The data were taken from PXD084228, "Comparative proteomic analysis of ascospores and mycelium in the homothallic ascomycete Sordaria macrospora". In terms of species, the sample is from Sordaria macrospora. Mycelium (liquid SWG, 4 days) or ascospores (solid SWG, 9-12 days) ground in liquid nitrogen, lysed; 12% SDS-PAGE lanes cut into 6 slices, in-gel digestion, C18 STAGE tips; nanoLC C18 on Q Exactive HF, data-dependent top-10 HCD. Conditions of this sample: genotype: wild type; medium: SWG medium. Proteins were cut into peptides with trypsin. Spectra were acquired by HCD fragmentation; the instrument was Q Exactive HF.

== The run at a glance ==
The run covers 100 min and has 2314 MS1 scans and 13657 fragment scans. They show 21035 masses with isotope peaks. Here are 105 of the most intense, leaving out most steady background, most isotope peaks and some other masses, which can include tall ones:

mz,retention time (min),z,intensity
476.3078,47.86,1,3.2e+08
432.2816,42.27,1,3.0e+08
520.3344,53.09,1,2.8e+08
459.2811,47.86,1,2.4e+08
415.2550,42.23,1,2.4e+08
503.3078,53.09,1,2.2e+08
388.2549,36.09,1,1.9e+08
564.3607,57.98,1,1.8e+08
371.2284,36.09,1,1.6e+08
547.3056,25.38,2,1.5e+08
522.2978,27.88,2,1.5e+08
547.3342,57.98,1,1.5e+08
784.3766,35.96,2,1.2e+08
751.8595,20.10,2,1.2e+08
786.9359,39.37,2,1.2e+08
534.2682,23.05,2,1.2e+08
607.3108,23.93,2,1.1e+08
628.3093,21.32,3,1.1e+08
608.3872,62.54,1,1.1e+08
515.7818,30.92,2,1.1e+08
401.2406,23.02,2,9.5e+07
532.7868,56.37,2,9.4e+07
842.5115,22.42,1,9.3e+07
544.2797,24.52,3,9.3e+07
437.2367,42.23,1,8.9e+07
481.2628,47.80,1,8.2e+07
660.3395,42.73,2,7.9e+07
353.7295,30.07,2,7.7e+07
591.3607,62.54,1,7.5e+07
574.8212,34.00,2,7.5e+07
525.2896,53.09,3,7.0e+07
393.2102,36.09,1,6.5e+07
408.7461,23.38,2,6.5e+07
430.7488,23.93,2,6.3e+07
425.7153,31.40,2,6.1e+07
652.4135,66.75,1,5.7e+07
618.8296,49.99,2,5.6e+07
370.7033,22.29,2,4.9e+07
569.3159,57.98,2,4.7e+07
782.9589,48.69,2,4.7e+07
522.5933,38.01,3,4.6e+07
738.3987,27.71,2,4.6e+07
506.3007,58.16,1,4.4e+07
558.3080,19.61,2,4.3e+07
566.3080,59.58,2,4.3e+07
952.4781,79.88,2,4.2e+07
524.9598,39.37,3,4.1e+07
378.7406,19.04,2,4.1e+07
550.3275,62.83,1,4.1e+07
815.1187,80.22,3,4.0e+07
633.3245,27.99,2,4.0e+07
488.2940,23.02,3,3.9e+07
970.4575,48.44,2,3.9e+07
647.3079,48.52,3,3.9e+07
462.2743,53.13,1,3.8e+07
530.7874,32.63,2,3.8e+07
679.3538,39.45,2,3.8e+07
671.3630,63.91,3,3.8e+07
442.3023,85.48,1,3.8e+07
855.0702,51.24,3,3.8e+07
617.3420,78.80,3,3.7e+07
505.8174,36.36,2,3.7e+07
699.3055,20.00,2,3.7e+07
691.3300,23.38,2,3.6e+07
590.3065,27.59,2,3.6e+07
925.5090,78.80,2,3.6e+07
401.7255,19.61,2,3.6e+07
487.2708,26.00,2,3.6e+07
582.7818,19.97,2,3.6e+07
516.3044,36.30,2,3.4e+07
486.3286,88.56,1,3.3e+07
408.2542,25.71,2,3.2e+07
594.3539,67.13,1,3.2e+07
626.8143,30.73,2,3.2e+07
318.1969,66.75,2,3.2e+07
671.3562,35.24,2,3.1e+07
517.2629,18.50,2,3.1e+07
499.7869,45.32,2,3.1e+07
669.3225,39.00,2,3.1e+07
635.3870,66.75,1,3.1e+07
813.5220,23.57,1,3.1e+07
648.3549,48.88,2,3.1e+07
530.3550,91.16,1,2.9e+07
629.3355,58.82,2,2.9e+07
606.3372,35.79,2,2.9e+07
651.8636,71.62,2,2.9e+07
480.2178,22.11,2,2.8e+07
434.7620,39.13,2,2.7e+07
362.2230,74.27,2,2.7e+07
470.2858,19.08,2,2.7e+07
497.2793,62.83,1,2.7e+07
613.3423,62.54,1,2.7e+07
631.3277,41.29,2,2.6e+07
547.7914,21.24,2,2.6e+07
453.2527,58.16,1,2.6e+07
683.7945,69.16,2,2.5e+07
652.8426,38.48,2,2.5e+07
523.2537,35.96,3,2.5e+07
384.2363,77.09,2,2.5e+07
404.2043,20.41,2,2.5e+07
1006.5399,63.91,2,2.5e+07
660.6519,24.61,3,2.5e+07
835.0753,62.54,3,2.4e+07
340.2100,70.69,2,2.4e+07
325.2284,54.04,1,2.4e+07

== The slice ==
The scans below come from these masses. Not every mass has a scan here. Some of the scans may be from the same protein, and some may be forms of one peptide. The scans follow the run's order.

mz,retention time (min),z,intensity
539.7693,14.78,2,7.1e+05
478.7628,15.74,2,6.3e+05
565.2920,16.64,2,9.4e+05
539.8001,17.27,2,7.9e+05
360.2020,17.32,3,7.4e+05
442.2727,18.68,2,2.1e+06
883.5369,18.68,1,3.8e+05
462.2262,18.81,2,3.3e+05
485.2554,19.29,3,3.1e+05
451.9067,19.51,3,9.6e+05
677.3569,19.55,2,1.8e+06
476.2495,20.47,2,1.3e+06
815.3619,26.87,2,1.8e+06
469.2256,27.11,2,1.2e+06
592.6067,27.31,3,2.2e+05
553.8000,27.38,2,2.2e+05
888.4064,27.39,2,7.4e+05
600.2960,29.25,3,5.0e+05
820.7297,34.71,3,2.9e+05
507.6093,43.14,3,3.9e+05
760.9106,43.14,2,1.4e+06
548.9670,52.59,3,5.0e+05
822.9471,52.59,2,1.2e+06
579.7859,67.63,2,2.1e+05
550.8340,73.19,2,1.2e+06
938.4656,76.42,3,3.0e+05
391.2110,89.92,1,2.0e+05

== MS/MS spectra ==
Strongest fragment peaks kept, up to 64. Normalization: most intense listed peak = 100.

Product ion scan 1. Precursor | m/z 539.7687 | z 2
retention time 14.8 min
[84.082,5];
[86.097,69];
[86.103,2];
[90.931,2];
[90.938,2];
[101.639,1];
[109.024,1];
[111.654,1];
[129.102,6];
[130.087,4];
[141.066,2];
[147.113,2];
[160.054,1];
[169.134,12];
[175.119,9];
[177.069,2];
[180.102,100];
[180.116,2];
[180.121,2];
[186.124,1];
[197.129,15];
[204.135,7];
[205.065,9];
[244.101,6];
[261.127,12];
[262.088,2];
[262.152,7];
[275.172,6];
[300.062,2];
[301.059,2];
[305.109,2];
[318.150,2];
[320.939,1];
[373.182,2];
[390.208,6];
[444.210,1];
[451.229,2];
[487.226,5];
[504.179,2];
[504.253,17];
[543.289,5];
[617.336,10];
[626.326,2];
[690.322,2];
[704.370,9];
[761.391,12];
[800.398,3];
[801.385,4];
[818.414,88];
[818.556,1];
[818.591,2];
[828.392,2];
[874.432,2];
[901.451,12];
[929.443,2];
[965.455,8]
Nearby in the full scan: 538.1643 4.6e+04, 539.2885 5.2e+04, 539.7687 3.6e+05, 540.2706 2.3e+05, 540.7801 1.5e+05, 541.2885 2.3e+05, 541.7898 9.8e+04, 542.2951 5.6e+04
Best hit: IM[Oxidation]GGSLNQSR, probability 99%
From: T-complex protein 1 subunit theta (SMACR_01988, A0A8S8ZQT0)
Interpreted peaks:
| m/z | ion |
|---|---|
| 86.097 | imm L/I |
| 175.119 | y1 |
| 177.069 | int(M[Oxidation]G-CO) |
| 197.129 | b2-CH4SO |
| 205.065 | int(M[Oxidation]G) |
| 261.127 | b2 |
| 262.088 | int(M[Oxidation]GG) |
| 262.152 | y2 |
| 318.150 | b3 |
| 373.182 | y3-NH3 |
| 390.208 | y3 |
| 487.226 | y4-NH3 |
| 504.253 | y4 |
| 617.336 | y5 |
| 704.370 | y6 |
| 761.391 | y7 |
| 800.398 | y8-H2O |
| 801.385 | y8-NH3 |
| 818.414 | y8 |
| 901.451 | y9-CH4SO |
| 965.455 | y9 |

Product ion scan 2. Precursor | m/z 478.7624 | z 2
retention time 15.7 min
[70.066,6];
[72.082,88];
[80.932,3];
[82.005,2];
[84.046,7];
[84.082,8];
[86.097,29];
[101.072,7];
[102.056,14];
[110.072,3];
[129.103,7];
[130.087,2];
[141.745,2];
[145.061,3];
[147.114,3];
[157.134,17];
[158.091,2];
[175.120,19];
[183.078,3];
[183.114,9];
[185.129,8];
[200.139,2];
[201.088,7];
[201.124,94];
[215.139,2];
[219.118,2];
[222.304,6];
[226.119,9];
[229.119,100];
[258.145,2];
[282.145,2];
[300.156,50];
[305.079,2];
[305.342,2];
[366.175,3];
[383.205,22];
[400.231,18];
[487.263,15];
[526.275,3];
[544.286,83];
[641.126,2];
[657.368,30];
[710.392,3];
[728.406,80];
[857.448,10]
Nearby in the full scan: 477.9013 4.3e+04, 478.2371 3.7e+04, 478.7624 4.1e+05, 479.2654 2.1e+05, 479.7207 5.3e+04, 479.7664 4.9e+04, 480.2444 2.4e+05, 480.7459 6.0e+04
Best hit: VEALGSPQR, probability 99%
From: V-type proton ATPase catalytic subunit A (SMACR_07533, A0A8S8ZUJ3)
Interpreted peaks:
| m/z | ion |
|---|---|
| 70.066 | imm P |
| 72.082 | imm V |
| 84.046 | imm E-H2O |
| 86.097 | imm L/I |
| 101.072 | imm Q |
| 102.056 | imm E |
| 145.061 | int(GS) |
| 157.134 | int(AL-CO) |
| 158.091 | y1-NH3 |
| 175.120 | y1 |
| 183.078 | int(EA-H2O) |
| 185.129 | int(AL) |
| 201.088 | int(EA) |
| 201.124 | a2 |
| 226.119 | int(PQ) |
| 229.119 | b2 |
| 258.145 | int(LGS) |
| 282.145 | b3-H2O |
| 300.156 | b3 |
| 383.205 | y3-NH3 |
| 400.231 | y3 |
| 487.263 | y4 |
| 526.275 | y5-H2O |
| 544.286 | y5 |
| 657.368 | y6 |
| 710.392 | y7-H2O |
| 728.406 | y7 |
| 857.448 | y8 |

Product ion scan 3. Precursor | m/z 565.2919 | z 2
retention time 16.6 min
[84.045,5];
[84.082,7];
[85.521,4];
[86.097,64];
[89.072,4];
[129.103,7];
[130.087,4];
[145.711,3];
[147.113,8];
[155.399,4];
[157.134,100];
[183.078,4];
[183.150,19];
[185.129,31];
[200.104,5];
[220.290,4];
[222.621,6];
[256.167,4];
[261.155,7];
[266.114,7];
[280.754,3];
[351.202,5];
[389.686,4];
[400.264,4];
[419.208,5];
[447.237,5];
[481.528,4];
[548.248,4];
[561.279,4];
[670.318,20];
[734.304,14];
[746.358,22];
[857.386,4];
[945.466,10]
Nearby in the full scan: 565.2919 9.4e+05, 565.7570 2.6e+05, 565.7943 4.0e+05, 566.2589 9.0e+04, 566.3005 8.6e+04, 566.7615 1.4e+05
Best hit: AIAQGQNWNK, probability 99%
From: V-type proton ATPase catalytic subunit A (SMACR_07533, A0A8S8ZUJ3)
Interpreted peaks:
| m/z | ion |
|---|---|
| 84.045 | imm Q-NH3 |
| 84.082 | imm K-NH3 |
| 86.097 | imm L/I |
| 129.103 | y1-H2O |
| 130.087 | y1-NH3 |
| 147.113 | y1 |
| 157.134 | a2 |
| 185.129 | b2 |
| 200.104 | int(AQ) |
| 256.167 | b3 |
| 261.155 | y2 |
| 447.237 | y3 |
| 561.279 | y4 |
| 746.358 | y6 |
| 857.386 | y7-NH3 |
| 945.466 | y8 |

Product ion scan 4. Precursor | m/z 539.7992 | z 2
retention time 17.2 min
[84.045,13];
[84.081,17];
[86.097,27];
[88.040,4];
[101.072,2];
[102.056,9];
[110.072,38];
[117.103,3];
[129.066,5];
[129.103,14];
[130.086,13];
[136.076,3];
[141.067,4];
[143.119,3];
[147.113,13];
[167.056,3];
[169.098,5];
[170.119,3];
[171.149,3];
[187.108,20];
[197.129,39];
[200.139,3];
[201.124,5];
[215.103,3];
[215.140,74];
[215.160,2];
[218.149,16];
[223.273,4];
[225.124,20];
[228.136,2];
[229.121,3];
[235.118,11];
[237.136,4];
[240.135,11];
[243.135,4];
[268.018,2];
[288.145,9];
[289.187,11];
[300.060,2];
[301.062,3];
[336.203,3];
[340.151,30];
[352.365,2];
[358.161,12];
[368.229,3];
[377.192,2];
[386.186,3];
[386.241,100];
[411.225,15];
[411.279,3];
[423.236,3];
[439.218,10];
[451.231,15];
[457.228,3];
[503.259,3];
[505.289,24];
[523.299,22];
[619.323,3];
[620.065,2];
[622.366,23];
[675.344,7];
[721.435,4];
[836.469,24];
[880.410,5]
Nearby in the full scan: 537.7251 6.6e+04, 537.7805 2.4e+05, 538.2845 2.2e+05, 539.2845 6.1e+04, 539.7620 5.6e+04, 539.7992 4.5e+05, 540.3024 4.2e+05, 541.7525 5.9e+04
Best hit: ELDVVHPAAK, probability 99%
From: T-complex protein 1 subunit theta (SMACR_01988, A0A8S8ZQT0)
Interpreted peaks:
| m/z | ion |
|---|---|
| 84.045 | imm E-H2O |
| 84.081 | imm K-NH3 |
| 86.097 | imm L/I |
| 88.040 | imm D |
| 102.056 | a1 |
| 110.072 | imm H |
| 129.103 | y1-H2O |
| 130.086 | y1-NH3 |
| 147.113 | y1 |
| 169.098 | int(PA) |
| 187.108 | int(DV-CO) |
| 200.139 | y2-H2O |
| 201.124 | y2-NH3 |
| 215.103 | int(DV) |
| 215.140 | a2 |
| 218.149 | y2 |
| 225.124 | b2-H2O |
| 229.121 | int(LD) |
| 235.118 | int(HP) |
| 237.136 | int(VH) |
| 240.135 | int(PAA) |
| 243.135 | b2 |
| 289.187 | y3 |
| 336.203 | int(VVH) |
| 340.151 | b3-H2O |
| 358.161 | b3 |
| 368.229 | y4-H2O |
| 377.192 | int(HPAA) |
| 386.241 | y4 |
| 439.218 | b4-H2O |
| 451.231 | int(DVVH) |
| 457.228 | b4 |
| 523.299 | y5 |
| 622.366 | y6 |
| 675.344 | b6-H2O |
| 721.435 | y7 |
| 836.469 | y8 |

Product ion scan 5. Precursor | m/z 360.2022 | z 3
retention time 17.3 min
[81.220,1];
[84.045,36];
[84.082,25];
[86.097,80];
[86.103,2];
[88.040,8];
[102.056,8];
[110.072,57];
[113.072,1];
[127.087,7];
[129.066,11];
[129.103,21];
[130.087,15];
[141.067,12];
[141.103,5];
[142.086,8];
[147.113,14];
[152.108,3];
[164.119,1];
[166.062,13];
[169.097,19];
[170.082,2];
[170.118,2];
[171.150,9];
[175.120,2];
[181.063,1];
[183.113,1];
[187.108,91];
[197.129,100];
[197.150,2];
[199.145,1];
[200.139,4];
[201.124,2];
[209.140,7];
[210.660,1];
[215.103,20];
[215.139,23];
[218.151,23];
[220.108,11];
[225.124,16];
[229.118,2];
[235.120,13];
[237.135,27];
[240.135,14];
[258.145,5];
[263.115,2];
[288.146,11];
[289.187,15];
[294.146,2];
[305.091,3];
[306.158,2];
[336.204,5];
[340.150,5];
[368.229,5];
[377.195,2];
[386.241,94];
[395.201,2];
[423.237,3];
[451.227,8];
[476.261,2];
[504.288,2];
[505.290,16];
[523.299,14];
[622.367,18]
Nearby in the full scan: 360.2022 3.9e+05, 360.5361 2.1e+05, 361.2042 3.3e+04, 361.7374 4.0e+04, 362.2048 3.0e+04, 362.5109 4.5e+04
The same neutral mass as scan 4, at another charge and at about the same time. The peaks in common include scan 4's y1, y2, y3, y4, y5 and y6.
Best hit: ELDVVHPAAK, probability 99%
From: T-complex protein 1 subunit theta (SMACR_01988, A0A8S8ZQT0)
Interpreted peaks:
| m/z | ion |
|---|---|
| 84.045 | imm E-H2O |
| 84.082 | imm K-NH3 |
| 86.097 | imm L/I |
| 88.040 | imm D |
| 102.056 | a1 |
| 110.072 | imm H |
| 129.103 | y1-H2O |
| 130.087 | y1-NH3 |
| 141.103 | int(PA-CO) |
| 147.113 | y1 |
| 169.097 | int(PA) |
| 171.150 | int(VV-CO) |
| 187.108 | int(DV-CO) |
| 199.145 | int(VV) |
| 200.139 | y2-H2O |
| 201.124 | y2-NH3 |
| 209.140 | int(VH-CO) |
| 215.103 | int(DV) |
| 215.139 | a2 |
| 218.151 | y2 |
| 225.124 | b2-H2O |
| 229.118 | int(LD) |
| 235.120 | int(HP) |
| 237.135 | int(VH) |
| 240.135 | int(PAA) |
| 289.187 | y3 |
| 306.158 | int(HPA) |
| 336.204 | int(VVH) |
| 340.150 | b3-H2O |
| 368.229 | y4-H2O |
| 377.195 | int(HPAA) |
| 386.241 | y4 |
| 451.227 | int(DVVH) |
| 523.299 | y5 |
| 622.367 | y6 |

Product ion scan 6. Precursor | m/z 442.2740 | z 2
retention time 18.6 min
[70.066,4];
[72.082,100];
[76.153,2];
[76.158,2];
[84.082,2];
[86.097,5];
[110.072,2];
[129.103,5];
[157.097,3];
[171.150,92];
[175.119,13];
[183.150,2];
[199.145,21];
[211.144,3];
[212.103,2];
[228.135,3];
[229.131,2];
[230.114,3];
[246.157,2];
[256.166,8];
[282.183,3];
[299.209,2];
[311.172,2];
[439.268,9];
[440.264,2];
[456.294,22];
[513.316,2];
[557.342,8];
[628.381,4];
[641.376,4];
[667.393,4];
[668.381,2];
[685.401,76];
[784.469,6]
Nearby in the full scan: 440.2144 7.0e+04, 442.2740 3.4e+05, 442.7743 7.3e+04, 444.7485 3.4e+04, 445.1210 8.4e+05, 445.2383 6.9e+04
Best hit: VVGATPLAR, probability 99%
From: T-complex protein 1 subunit theta (SMACR_01988, A0A8S8ZQT0)
Interpreted peaks:
| m/z | ion |
|---|---|
| 70.066 | imm P |
| 72.082 | imm V |
| 86.097 | imm L/I |
| 129.103 | int(VG-CO) |
| 157.097 | int(VG) |
| 171.150 | a2 |
| 175.119 | y1 |
| 183.150 | int(PL-CO) |
| 199.145 | b2 |
| 211.144 | int(PL) |
| 212.103 | int(GAT-H2O) |
| 228.135 | int(VGA) |
| 229.131 | y2-NH3 |
| 230.114 | int(GAT) |
| 246.157 | y2 |
| 256.166 | b3 |
| 282.183 | int(PLA) |
| 439.268 | y4-NH3 |
| 456.294 | y4 |
| 557.342 | y5 |
| 628.381 | y6 |
| 667.393 | y7-H2O |
| 685.401 | y7 |
| 784.469 | y8 |

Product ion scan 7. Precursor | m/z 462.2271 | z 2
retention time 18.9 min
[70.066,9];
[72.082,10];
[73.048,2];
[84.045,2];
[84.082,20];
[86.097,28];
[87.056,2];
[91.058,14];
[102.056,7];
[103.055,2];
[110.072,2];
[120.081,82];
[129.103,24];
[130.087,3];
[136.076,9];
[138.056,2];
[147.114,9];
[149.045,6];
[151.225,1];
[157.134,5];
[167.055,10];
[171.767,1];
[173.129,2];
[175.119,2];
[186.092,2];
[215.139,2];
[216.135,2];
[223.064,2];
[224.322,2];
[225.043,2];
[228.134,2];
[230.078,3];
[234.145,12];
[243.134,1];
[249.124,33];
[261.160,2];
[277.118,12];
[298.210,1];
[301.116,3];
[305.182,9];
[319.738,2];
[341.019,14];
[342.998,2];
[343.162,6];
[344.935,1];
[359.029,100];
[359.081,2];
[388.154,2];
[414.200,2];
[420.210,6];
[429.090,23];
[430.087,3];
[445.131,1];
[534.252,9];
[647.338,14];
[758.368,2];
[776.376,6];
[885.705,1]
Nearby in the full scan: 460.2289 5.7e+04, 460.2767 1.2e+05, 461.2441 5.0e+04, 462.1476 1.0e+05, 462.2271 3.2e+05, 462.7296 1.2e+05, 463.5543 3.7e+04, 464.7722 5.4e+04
Best hit: FEINDASK, probability 99%
From: S-adenosyl-L-methionine-dependent methyltransferase (SMACR_06301, A0A8S8Z9E5)
Interpreted peaks:
| m/z | ion |
|---|---|
| 84.045 | imm E-H2O |
| 84.082 | imm K-NH3 |
| 86.097 | imm L/I |
| 87.056 | imm N |
| 102.056 | imm E |
| 120.081 | imm F |
| 129.103 | y1-H2O |
| 130.087 | y1-NH3 |
| 147.114 | y1 |
| 215.139 | int(EI-CO) |
| 216.135 | y2-H2O |
| 228.134 | int(IN) |
| 230.078 | int(ND) |
| 234.145 | y2 |
| 243.134 | int(EI) |
| 249.124 | a2 |
| 277.118 | b2 |
| 301.116 | int(NDA) |
| 305.182 | y3 |
| 343.162 | int(IND) |
| 414.200 | int(INDA) |
| 420.210 | y4 |
| 534.252 | y5 |
| 647.338 | y6 |
| 758.368 | y7-H2O |
| 776.376 | y7 |

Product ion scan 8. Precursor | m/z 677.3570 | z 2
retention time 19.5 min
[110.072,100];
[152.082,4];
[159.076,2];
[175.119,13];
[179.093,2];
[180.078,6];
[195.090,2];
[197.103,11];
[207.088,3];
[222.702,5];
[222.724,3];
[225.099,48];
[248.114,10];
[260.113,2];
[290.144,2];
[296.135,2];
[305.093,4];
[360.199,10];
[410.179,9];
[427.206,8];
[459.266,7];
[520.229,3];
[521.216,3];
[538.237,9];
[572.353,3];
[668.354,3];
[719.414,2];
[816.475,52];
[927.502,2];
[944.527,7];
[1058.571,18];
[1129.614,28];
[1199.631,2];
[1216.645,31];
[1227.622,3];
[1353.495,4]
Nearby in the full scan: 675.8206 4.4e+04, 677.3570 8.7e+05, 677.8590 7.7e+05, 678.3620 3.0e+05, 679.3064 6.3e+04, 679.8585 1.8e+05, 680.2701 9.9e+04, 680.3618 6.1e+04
Best hit: HSANQPFLVGQR, probability 99%
From: V-type proton ATPase catalytic subunit A (SMACR_07533, A0A8S8ZUJ3)
Interpreted peaks:
| m/z | ion |
|---|---|
| 110.072 | imm H |
| 159.076 | int(SA) |
| 175.119 | y1 |
| 197.103 | a2 |
| 207.088 | b2-H2O |
| 225.099 | b2 |
| 296.135 | b3 |
| 360.199 | y3 |
| 410.179 | b4 |
| 459.266 | y4 |
| 520.229 | b5-H2O |
| 521.216 | b5-NH3 |
| 538.237 | b5 |
| 572.353 | y5 |
| 668.354 | parent-H2O 2+ |
| 719.414 | y6 |
| 816.475 | y7 |
| 927.502 | y8-NH3 |
| 944.527 | y8 |
| 1058.571 | y9 |
| 1129.614 | y10 |
| 1199.631 | y11-NH3 |
| 1216.645 | y11 |

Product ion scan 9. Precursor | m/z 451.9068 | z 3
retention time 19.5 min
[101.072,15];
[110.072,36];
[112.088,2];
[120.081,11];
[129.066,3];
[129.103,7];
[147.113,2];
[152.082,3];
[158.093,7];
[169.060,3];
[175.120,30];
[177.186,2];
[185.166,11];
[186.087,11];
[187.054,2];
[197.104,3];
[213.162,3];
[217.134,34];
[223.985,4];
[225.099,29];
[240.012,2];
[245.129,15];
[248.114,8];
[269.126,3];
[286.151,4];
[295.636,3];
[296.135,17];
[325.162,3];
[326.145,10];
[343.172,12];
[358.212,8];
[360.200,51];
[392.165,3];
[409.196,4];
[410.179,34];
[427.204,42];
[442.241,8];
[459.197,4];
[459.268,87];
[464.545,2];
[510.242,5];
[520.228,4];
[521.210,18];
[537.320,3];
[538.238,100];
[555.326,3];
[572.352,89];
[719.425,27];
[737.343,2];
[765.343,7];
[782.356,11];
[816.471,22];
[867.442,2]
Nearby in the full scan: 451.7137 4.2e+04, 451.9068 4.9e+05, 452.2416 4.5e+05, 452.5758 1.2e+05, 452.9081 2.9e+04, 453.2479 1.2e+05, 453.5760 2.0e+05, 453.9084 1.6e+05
Same neutral mass as scan 8, at another charge and at about the same time. The peaks in common include that scan's b4, b5, y1, y3, y4, y5, y6 and y7.
Best hit: HSANQPFLVGQR, probability 99%
From: V-type proton ATPase catalytic subunit A (SMACR_07533, A0A8S8ZUJ3)
Interpreted peaks:
| m/z | ion |
|---|---|
| 101.072 | imm Q |
| 110.072 | imm H |
| 112.088 | imm R-NH3 |
| 120.081 | imm F |
| 158.093 | y1-NH3 |
| 175.120 | y1 |
| 185.166 | int(LV-CO) |
| 186.087 | int(AN) |
| 197.104 | a2 |
| 213.162 | int(LV) |
| 217.134 | int(PF-CO) |
| 225.099 | b2 |
| 245.129 | int(PF) |
| 286.151 | y2-NH3 |
| 296.135 | b3 |
| 343.172 | y3-NH3 |
| 358.212 | int(PFL) |
| 360.200 | y3 |
| 392.165 | b4-H2O |
| 410.179 | b4 |
| 442.241 | y4-NH3 |
| 459.268 | y4 |
| 510.242 | a5 |
| 520.228 | b5-H2O |
| 521.210 | b5-NH3 |
| 538.238 | b5 |
| 555.326 | y5-NH3 |
| 572.352 | y5 |
| 719.425 | y6 |
| 782.356 | b7 |
| 816.471 | y7 |

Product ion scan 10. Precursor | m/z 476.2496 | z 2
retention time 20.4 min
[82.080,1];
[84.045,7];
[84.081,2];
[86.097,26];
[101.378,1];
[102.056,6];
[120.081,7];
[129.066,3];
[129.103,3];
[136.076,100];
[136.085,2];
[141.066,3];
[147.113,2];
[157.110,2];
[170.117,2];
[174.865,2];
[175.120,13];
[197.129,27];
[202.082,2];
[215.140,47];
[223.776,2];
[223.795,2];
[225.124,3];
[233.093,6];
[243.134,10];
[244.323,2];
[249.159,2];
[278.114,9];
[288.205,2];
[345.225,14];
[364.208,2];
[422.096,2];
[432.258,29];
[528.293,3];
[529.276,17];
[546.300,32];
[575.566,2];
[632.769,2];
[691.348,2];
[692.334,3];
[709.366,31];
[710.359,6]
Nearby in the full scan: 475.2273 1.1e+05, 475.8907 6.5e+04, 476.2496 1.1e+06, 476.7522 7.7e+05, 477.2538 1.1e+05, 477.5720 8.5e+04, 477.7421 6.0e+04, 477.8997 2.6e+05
Best hit: ELYNSGLR, probability 99%
From: T-complex protein 1 subunit theta (SMACR_01988, A0A8S8ZQT0)
Interpreted peaks:
| m/z | ion |
|---|---|
| 84.045 | imm E-H2O |
| 86.097 | imm L/I |
| 102.056 | a1 |
| 136.076 | imm Y |
| 157.110 | y1-H2O |
| 175.120 | y1 |
| 202.082 | int(NS) |
| 215.140 | a2 |
| 225.124 | b2-H2O |
| 243.134 | b2 |
| 278.114 | int(YN) |
| 288.205 | y2 |
| 345.225 | y3 |
| 432.258 | y4 |
| 528.293 | y5-H2O |
| 529.276 | y5-NH3 |
| 546.300 | y5 |
| 691.348 | y6-H2O |
| 692.334 | y6-NH3 |
| 709.366 | y6 |

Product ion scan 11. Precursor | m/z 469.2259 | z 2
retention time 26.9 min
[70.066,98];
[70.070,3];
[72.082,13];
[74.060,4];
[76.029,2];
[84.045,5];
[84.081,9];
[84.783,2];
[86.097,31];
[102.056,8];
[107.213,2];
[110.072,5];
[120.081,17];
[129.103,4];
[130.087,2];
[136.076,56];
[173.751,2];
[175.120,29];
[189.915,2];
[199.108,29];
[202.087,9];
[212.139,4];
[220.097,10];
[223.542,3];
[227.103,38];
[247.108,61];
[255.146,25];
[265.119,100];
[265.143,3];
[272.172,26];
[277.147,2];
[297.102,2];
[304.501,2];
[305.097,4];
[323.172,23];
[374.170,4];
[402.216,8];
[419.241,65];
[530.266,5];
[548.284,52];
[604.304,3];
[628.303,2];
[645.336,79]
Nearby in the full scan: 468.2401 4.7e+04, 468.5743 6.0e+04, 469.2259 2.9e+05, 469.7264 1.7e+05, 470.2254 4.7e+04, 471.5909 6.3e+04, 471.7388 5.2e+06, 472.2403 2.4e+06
Best hit: EYPEFPR, probability 99%
From: V-type proton ATPase catalytic subunit A (SMACR_07533, A0A8S8ZUJ3)
Interpreted peaks:
| m/z | ion |
|---|---|
| 70.066 | imm P |
| 84.045 | imm E-H2O |
| 102.056 | a1 |
| 120.081 | imm F |
| 136.076 | imm Y |
| 175.120 | y1 |
| 199.108 | int(PE-CO) |
| 227.103 | int(PE) |
| 255.146 | y2-NH3 |
| 265.119 | a2 |
| 272.172 | y2 |
| 323.172 | y5 2+ |
| 374.170 | int(PEF) |
| 402.216 | y3-NH3 |
| 419.241 | y3 |
| 548.284 | y4 |
| 645.336 | y5 |

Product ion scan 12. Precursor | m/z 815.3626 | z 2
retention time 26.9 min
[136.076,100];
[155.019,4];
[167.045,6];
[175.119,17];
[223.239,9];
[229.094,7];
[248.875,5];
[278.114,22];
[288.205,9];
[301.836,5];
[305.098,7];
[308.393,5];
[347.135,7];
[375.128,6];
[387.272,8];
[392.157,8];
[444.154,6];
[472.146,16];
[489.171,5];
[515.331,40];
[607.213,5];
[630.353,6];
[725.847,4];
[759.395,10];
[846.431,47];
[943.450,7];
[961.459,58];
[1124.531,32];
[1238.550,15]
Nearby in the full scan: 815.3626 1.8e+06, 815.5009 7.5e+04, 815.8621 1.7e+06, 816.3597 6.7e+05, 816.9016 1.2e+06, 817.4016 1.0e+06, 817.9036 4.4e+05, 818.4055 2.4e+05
Best hit: GGYNNYDSEDGAVLR, probability 99%
From: T-complex protein 1 subunit theta (SMACR_01988, A0A8S8ZQT0)
Interpreted peaks:
| m/z | ion |
|---|---|
| 136.076 | imm Y |
| 175.119 | y1 |
| 229.094 | int(NN) |
| 278.114 | b3 |
| 288.205 | y2 |
| 375.128 | b4-NH3 |
| 387.272 | y3 |
| 392.157 | b4 |
| 489.171 | b5-NH3 |
| 515.331 | y5 |
| 630.353 | y6 |
| 759.395 | y7 |
| 846.431 | y8 |
| 943.450 | y9-H2O |
| 961.459 | y9 |
| 1124.531 | y10 |
| 1238.550 | y11 |

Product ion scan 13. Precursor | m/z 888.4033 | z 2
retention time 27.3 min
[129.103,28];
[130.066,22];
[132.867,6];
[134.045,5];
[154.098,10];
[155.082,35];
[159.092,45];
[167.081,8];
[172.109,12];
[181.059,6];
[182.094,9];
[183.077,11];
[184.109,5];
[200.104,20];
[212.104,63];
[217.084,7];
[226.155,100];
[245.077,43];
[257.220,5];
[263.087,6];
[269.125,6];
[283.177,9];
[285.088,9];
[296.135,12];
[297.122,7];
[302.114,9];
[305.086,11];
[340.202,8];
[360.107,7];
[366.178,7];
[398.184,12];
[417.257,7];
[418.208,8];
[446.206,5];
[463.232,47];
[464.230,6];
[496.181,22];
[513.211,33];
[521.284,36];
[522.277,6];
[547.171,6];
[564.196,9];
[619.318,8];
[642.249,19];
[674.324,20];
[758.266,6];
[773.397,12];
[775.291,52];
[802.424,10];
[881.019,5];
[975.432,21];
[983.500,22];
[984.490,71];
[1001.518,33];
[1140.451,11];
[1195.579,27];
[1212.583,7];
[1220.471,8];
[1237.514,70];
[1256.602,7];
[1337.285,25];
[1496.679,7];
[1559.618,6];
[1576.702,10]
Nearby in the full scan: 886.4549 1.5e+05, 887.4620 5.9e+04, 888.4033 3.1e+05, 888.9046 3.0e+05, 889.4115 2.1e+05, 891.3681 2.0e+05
Best hit: QAGGPKPPGPNPNWDED, probability 90%
From: T-complex protein 1 subunit theta (SMACR_01988, A0A8S8ZQT0)
Interpreted peaks:
| m/z | ion |
|---|---|
| 134.045 | y1 |
| 155.082 | int(GP) |
| 159.092 | imm W |
| 172.109 | a2 |
| 182.094 | b2-H2O |
| 183.077 | b2-NH3 |
| 184.109 | int(PN-CO) |
| 200.104 | b2 |
| 212.104 | int(PN) |
| 226.155 | int(PK) |
| 245.077 | y2-H2O |
| 263.087 | y2 |
| 269.125 | int(GPN) |
| 283.177 | int(GPK) |
| 296.135 | b4-H2O |
| 297.122 | b4-NH3 |
| 302.114 | int(WD) |
| 340.202 | int(GGPK) |
| 360.107 | y3-H2O |
| 366.178 | int(PGPN) |
| 398.184 | int(PNW) |
| 463.232 | int(PPGPN) |
| 513.211 | int(PNWD) |
| 521.284 | b6-H2O |
| 564.196 | y4 |
| 619.318 | b7-NH3 |
| 642.249 | int(PNWDE) |
| 758.266 | y6-NH3 |
| 773.397 | b9-NH3 |
| 775.291 | y6 |
| 983.500 | b11-H2O |
| 984.490 | b11-NH3 |
| 1001.518 | b11 |
| 1140.451 | y10 |
| 1195.579 | b13-NH3 |
| 1237.514 | y11 |
| 1496.679 | b15-NH3 |
| 1576.702 | y15 |

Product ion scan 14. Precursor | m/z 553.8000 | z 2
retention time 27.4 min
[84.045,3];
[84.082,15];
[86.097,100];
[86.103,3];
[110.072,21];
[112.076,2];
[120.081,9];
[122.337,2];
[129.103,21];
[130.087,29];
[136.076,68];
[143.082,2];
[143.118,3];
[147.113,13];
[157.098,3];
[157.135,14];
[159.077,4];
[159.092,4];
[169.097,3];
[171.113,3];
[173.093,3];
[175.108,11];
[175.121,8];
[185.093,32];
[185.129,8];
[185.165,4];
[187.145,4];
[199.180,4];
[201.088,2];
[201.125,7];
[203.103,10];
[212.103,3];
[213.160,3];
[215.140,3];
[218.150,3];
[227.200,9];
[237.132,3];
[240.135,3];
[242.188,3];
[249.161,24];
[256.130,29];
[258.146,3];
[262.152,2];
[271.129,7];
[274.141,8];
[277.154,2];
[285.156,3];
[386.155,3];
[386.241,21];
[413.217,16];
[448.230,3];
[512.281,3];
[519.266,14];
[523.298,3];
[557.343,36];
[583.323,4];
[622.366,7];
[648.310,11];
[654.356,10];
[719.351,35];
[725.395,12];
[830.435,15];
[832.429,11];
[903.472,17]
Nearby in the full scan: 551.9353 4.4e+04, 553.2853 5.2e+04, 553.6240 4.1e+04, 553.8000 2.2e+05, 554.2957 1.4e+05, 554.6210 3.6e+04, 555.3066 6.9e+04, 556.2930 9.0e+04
Relative to scan 5, this peptide measures about 28.00 Da heavier. Shared peaks include that scan's y1, y2, y4, y5 and y6.
Best hit: [Formyl]-ELDVVHPAAK, probability 85%
From: T-complex protein 1 subunit theta (SMACR_01988, A0A8S8ZQT0)
Interpreted peaks:
| m/z | ion |
|---|---|
| 84.045 | imm E-H2O |
| 84.082 | imm K-NH3 |
| 86.097 | imm L/I |
| 110.072 | imm H |
| 129.103 | y1-H2O |
| 130.087 | y1-NH3 |
| 147.113 | y1 |
| 201.125 | y2-NH3 |
| 218.150 | y2 |
| 240.135 | int(PAA) |
| 262.152 | y5 2+ |
| 271.129 | b2 |
| 386.155 | b3 |
| 386.241 | y4 |
| 523.298 | y5 |
| 622.366 | y6 |

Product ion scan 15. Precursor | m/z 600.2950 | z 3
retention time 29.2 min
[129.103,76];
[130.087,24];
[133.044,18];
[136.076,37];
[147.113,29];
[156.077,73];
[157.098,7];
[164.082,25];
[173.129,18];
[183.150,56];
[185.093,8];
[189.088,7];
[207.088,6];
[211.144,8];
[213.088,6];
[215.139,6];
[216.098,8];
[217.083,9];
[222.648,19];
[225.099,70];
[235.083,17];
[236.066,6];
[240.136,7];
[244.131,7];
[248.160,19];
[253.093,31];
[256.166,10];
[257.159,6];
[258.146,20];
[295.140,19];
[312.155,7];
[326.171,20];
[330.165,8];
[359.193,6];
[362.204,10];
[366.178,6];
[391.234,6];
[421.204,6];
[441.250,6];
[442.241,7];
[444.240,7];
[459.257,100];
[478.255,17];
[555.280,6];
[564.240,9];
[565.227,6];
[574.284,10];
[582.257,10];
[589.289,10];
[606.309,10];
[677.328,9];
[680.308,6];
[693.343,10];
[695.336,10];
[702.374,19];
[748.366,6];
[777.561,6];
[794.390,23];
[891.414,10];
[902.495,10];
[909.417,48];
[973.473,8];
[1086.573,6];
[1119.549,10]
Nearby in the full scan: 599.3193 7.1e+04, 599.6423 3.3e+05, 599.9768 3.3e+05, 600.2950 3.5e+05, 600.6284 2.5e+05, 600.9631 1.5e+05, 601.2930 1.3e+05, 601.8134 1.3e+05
Best hit: VGVYTC[Carbamidomethyl]PIDTSQTETK, probability 99%
From: T-complex protein 1 subunit theta (SMACR_01988, A0A8S8ZQT0)
Interpreted peaks:
| m/z | ion |
|---|---|
| 129.103 | a2 |
| 130.087 | y1-NH3 |
| 133.044 | imm C(cam) |
| 136.076 | imm Y |
| 147.113 | y1 |
| 157.098 | b2 |
| 248.160 | y2 |
| 256.166 | b3 |
| 312.155 | int(IDT-H2O) |
| 326.171 | int(PID) |
| 330.165 | int(IDT) |
| 359.193 | y3-H2O |
| 478.255 | y4 |
| 589.289 | y5-NH3 |
| 606.309 | y5 |
| 680.308 | b6 |
| 693.343 | y6 |
| 794.390 | y7 |
| 891.414 | y8-H2O |
| 909.417 | y8 |
| 1119.549 | y10 |

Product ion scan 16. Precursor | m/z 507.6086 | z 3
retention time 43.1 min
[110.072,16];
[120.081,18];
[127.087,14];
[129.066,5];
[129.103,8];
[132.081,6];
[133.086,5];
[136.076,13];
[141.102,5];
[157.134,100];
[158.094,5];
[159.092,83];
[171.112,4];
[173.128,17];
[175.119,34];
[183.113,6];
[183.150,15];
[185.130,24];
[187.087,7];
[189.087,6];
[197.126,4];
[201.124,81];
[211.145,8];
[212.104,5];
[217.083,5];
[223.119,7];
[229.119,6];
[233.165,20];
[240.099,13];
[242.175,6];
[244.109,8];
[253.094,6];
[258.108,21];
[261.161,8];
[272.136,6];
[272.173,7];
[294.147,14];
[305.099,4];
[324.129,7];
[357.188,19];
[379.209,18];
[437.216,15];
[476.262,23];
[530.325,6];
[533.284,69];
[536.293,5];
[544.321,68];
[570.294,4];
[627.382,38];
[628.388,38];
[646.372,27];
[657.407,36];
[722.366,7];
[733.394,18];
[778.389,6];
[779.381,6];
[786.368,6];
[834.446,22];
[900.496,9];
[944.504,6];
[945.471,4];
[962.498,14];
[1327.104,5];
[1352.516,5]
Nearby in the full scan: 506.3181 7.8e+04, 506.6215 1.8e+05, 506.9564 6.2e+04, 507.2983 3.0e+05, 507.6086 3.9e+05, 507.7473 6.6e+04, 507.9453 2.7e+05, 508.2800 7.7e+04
Best hit: AISSTVQTSLGPFGR, probability 99%
From: T-complex protein 1 subunit theta (SMACR_01988, A0A8S8ZQT0)
Interpreted peaks:
| m/z | ion |
|---|---|
| 120.081 | imm F |
| 157.134 | a2 |
| 158.094 | y1-NH3 |
| 175.119 | y1 |
| 185.130 | b2 |
| 379.209 | y3 |
| 476.262 | y4 |
| 533.284 | y5 |
| 646.372 | y6 |
| 733.394 | y7 |
| 834.446 | y8 |
| 944.504 | y9-H2O |
| 945.471 | y9-NH3 |
| 962.498 | y9 |

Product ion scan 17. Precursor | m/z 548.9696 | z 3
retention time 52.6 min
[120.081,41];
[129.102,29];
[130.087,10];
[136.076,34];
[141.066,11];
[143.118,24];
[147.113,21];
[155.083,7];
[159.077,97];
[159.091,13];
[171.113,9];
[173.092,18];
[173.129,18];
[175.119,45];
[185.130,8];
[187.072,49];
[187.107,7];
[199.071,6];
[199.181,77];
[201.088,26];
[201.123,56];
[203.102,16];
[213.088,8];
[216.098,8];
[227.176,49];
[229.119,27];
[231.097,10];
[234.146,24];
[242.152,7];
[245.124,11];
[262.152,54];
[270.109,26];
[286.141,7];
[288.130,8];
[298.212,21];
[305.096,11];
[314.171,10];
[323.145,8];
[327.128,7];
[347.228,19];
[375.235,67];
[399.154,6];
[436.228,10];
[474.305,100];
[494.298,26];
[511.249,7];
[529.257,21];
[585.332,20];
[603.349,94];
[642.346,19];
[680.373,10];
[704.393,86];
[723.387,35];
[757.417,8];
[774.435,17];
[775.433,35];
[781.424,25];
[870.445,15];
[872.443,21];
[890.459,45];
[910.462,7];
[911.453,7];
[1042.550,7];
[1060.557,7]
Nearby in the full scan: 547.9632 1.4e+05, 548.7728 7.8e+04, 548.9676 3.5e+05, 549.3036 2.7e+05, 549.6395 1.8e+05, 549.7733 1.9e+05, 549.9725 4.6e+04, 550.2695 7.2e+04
Best hit: ILAESAGLDATEVLSR, probability 99%
From: T-complex protein 1 subunit theta (SMACR_01988, A0A8S8ZQT0)
Interpreted peaks:
| m/z | ion |
|---|---|
| 141.066 | int(SA-H2O) |
| 143.118 | int(GL-CO) |
| 155.083 | int(AT-H2O) |
| 159.077 | int(SA) |
| 171.113 | int(GL) |
| 173.092 | int(AT) |
| 173.129 | int(LS-CO) |
| 175.119 | y1 |
| 185.130 | int(LA) |
| 187.072 | int(DA) |
| 199.181 | a2 |
| 201.088 | int(AE) |
| 201.123 | int(LS) |
| 203.102 | int(TE-CO) |
| 213.088 | int(TE-H2O) |
| 216.098 | int(SAG) |
| 227.176 | b2 |
| 229.119 | int(LD) |
| 231.097 | int(TE) |
| 242.152 | int(AGL) |
| 245.124 | y2-NH3 |
| 262.152 | y2 |
| 286.141 | int(GLD) |
| 298.212 | b3 |
| 314.171 | int(LAE) |
| 375.235 | y3 |
| 474.305 | y4 |
| 585.332 | b6 |
| 603.349 | y5 |
| 642.346 | b7 |
| 704.393 | y6 |
| 757.417 | y7-H2O |
| 775.433 | y7 |
| 872.443 | y8-H2O |
| 890.459 | y8 |
| 1042.550 | b11 |
| 1060.557 | y10 |

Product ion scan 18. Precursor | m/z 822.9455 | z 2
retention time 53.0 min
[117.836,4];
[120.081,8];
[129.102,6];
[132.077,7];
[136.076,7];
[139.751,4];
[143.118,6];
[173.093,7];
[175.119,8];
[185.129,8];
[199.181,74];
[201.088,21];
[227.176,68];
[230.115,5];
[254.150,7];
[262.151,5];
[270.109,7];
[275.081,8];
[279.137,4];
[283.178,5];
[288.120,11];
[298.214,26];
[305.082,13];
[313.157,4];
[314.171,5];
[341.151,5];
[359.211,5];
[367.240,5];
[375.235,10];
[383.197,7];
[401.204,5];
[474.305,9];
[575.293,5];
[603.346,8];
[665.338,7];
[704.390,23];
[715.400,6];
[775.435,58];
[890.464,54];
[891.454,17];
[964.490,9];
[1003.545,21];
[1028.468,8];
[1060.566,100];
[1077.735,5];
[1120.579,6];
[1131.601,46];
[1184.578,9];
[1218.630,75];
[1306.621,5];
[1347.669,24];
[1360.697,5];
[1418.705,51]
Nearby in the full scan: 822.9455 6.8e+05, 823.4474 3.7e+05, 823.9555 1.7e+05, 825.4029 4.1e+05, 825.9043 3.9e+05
The same neutral mass as scan 17, at another charge and at about the same time. Recurring here: scan 17's y2, y3, y4, y5, y6, y7, y8 and y10.
Best hit: ILAESAGLDATEVLSR, probability 99%
From: T-complex protein 1 subunit theta (SMACR_01988, A0A8S8ZQT0)
Interpreted peaks:
| m/z | ion |
|---|---|
| 173.093 | int(AT) |
| 175.119 | y1 |
| 185.129 | int(LA) |
| 199.181 | a2 |
| 201.088 | int(AE) |
| 227.176 | b2 |
| 262.151 | y2 |
| 270.109 | int(AES-H2O) |
| 288.120 | int(AES) |
| 298.214 | b3 |
| 314.171 | int(LAE) |
| 375.235 | y3 |
| 401.204 | int(LAES) |
| 474.305 | y4 |
| 603.346 | y5 |
| 665.338 | y13-H2O 2+ |
| 704.390 | y6 |
| 775.435 | y7 |
| 890.464 | y8 |
| 1003.545 | y9 |
| 1060.566 | y10 |
| 1131.601 | y11 |
| 1218.630 | y12 |
| 1347.669 | y13 |
| 1418.705 | y14 |

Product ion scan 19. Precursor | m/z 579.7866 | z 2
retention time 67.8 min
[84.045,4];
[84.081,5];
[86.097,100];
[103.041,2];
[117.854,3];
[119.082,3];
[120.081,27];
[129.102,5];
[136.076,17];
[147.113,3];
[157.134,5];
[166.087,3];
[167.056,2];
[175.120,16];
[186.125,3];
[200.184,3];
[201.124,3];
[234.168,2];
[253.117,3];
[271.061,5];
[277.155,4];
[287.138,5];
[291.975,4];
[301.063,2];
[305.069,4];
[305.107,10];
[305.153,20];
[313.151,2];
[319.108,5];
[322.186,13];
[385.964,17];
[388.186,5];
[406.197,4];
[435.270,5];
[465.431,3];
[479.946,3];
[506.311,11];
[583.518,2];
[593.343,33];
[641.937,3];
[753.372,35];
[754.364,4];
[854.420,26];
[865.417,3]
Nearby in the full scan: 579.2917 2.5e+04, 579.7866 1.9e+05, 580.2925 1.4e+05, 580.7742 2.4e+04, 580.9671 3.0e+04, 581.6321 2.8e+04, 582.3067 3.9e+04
Best hit: unassigned

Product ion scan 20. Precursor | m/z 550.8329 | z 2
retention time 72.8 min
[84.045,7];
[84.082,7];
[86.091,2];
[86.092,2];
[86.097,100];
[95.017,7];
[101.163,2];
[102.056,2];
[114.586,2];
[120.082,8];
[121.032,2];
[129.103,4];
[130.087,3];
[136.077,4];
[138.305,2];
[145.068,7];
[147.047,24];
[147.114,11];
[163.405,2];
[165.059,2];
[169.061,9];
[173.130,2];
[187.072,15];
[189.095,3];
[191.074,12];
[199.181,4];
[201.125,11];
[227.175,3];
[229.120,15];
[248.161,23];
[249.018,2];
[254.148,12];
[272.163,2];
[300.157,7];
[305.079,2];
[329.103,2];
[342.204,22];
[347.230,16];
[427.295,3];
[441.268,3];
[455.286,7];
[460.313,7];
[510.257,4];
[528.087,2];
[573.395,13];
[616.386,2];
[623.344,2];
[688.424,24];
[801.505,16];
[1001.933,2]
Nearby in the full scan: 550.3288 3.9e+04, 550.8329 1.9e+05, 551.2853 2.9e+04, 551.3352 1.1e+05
Best hit: EGILDLLVTK, probability 99%
From: T-complex protein 1 subunit theta (SMACR_01988, A0A8S8ZQT0)
Interpreted peaks:
| m/z | ion |
|---|---|
| 84.045 | imm E-H2O |
| 84.082 | imm K-NH3 |
| 86.097 | imm L/I |
| 102.056 | a1 |
| 129.103 | y1-H2O |
| 130.087 | y1-NH3 |
| 147.114 | y1 |
| 169.061 | b2-H2O |
| 173.130 | int(VT-CO) |
| 187.072 | b2 |
| 199.181 | int(IL-CO) |
| 201.125 | int(VT) |
| 227.175 | int(IL) |
| 229.120 | int(LD) |
| 248.161 | y2 |
| 272.163 | a3 |
| 300.157 | b3 |
| 342.204 | int(ILD) |
| 347.230 | y3 |
| 427.295 | int(LLVT) |
| 441.268 | int(DLLV) |
| 455.286 | int(ILDL) |
| 460.313 | y4 |
| 510.257 | b5-H2O |
| 573.395 | y5 |
| 623.344 | b6-H2O |
| 688.424 | y6 |
| 801.505 | y7 |

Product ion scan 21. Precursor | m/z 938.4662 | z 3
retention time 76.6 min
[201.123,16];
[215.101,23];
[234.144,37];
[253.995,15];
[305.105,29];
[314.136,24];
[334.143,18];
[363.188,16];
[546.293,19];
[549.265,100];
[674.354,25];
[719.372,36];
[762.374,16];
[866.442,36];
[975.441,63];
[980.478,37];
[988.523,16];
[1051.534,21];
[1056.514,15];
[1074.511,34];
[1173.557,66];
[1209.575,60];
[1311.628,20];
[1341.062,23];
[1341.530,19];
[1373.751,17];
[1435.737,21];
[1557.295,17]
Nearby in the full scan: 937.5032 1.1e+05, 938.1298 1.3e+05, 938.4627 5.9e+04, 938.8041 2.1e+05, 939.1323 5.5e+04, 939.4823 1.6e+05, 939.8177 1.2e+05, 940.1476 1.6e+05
Best hit: VGEFLQEGDVVVTETGTANFGIWESK via the M+1 peak, probability 99%
From: Pyruvate decarboxylase (SMACR_03488, A0A8S8ZJ11)
Interpreted peaks:
| m/z | ion |
|---|---|
| 201.123 | int(VT) |
| 215.101 | int(DV) |
| 234.144 | y2 |
| 363.188 | y3 |
| 546.293 | b5 |
| 549.265 | y4 |
| 674.354 | b6 |
| 719.372 | y6 |
| 866.442 | y7 |
| 975.441 | b9 |
| 980.478 | y8 |
| 1074.511 | b10 |

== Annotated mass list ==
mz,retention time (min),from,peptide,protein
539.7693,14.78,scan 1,IM[Oxidation]GGSLNQSR,T-complex protein 1 subunit theta (A0A8S8ZQT0)
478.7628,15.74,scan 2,VEALGSPQR,V-type proton ATPase catalytic subunit A (A0A8S8ZUJ3)
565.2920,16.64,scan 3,AIAQGQNWNK,V-type proton ATPase catalytic subunit A (A0A8S8ZUJ3)
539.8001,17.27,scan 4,ELDVVHPAAK,T-complex protein 1 subunit theta (A0A8S8ZQT0)
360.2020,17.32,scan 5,ELDVVHPAAK,T-complex protein 1 subunit theta (A0A8S8ZQT0)
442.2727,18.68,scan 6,VVGATPLAR,T-complex protein 1 subunit theta (A0A8S8ZQT0)
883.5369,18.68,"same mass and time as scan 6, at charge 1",VVGATPLAR,T-complex protein 1 subunit theta (A0A8S8ZQT0)
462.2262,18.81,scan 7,FEINDASK,S-adenosyl-L-methionine-dependent methyltransferase (A0A8S8Z9E5)
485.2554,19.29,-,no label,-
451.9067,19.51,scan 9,HSANQPFLVGQR,V-type proton ATPase catalytic subunit A (A0A8S8ZUJ3)
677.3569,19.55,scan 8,HSANQPFLVGQR,V-type proton ATPase catalytic subunit A (A0A8S8ZUJ3)
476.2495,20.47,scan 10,ELYNSGLR,T-complex protein 1 subunit theta (A0A8S8ZQT0)
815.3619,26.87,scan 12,GGYNNYDSEDGAVLR,T-complex protein 1 subunit theta (A0A8S8ZQT0)
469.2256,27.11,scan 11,EYPEFPR,V-type proton ATPase catalytic subunit A (A0A8S8ZUJ3)
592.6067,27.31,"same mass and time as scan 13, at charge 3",QAGGPKPPGPNPNWDED,T-complex protein 1 subunit theta (A0A8S8ZQT0)
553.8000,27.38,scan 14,[Formyl]-ELDVVHPAAK,T-complex protein 1 subunit theta (A0A8S8ZQT0)
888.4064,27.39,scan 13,QAGGPKPPGPNPNWDED,T-complex protein 1 subunit theta (A0A8S8ZQT0)
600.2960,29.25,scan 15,VGVYTC[Carbamidomethyl]PIDTSQTETK,T-complex protein 1 subunit theta (A0A8S8ZQT0)
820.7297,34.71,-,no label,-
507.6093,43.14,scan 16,AISSTVQTSLGPFGR,T-complex protein 1 subunit theta (A0A8S8ZQT0)
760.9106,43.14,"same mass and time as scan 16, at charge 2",AISSTVQTSLGPFGR,T-complex protein 1 subunit theta (A0A8S8ZQT0)
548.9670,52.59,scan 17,ILAESAGLDATEVLSR,T-complex protein 1 subunit theta (A0A8S8ZQT0)
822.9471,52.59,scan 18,ILAESAGLDATEVLSR,T-complex protein 1 subunit theta (A0A8S8ZQT0)
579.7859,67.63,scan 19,no label,-
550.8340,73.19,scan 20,EGILDLLVTK,T-complex protein 1 subunit theta (A0A8S8ZQT0)
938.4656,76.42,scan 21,VGEFLQEGDVVVTETGTANFGIWESK via the M+1 peak,Pyruvate decarboxylase (A0A8S8ZJ11)
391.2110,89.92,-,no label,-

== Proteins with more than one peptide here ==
- Scans 1, 4, 5, 6, 10, 12, 13, 14, 15, 16, 17, 18 and 20: 10 peptides of T-complex protein 1 subunit theta (SMACR_01988, A0A8S8ZQT0). These scans cover residues 16-30, 37-51, 74-83, 207-216, 239-254, 282-289, 327-335, 451-466, 493-502 and 527-543 of its 543 residues.
- Scans 2, 3, 8, 9 and 11: 4 peptides of V-type proton ATPase catalytic subunit A (SMACR_07533, A0A8S8ZUJ3). These scans cover residues 440-451, 611-619, 687-693 and 773-782 of its 830 residues.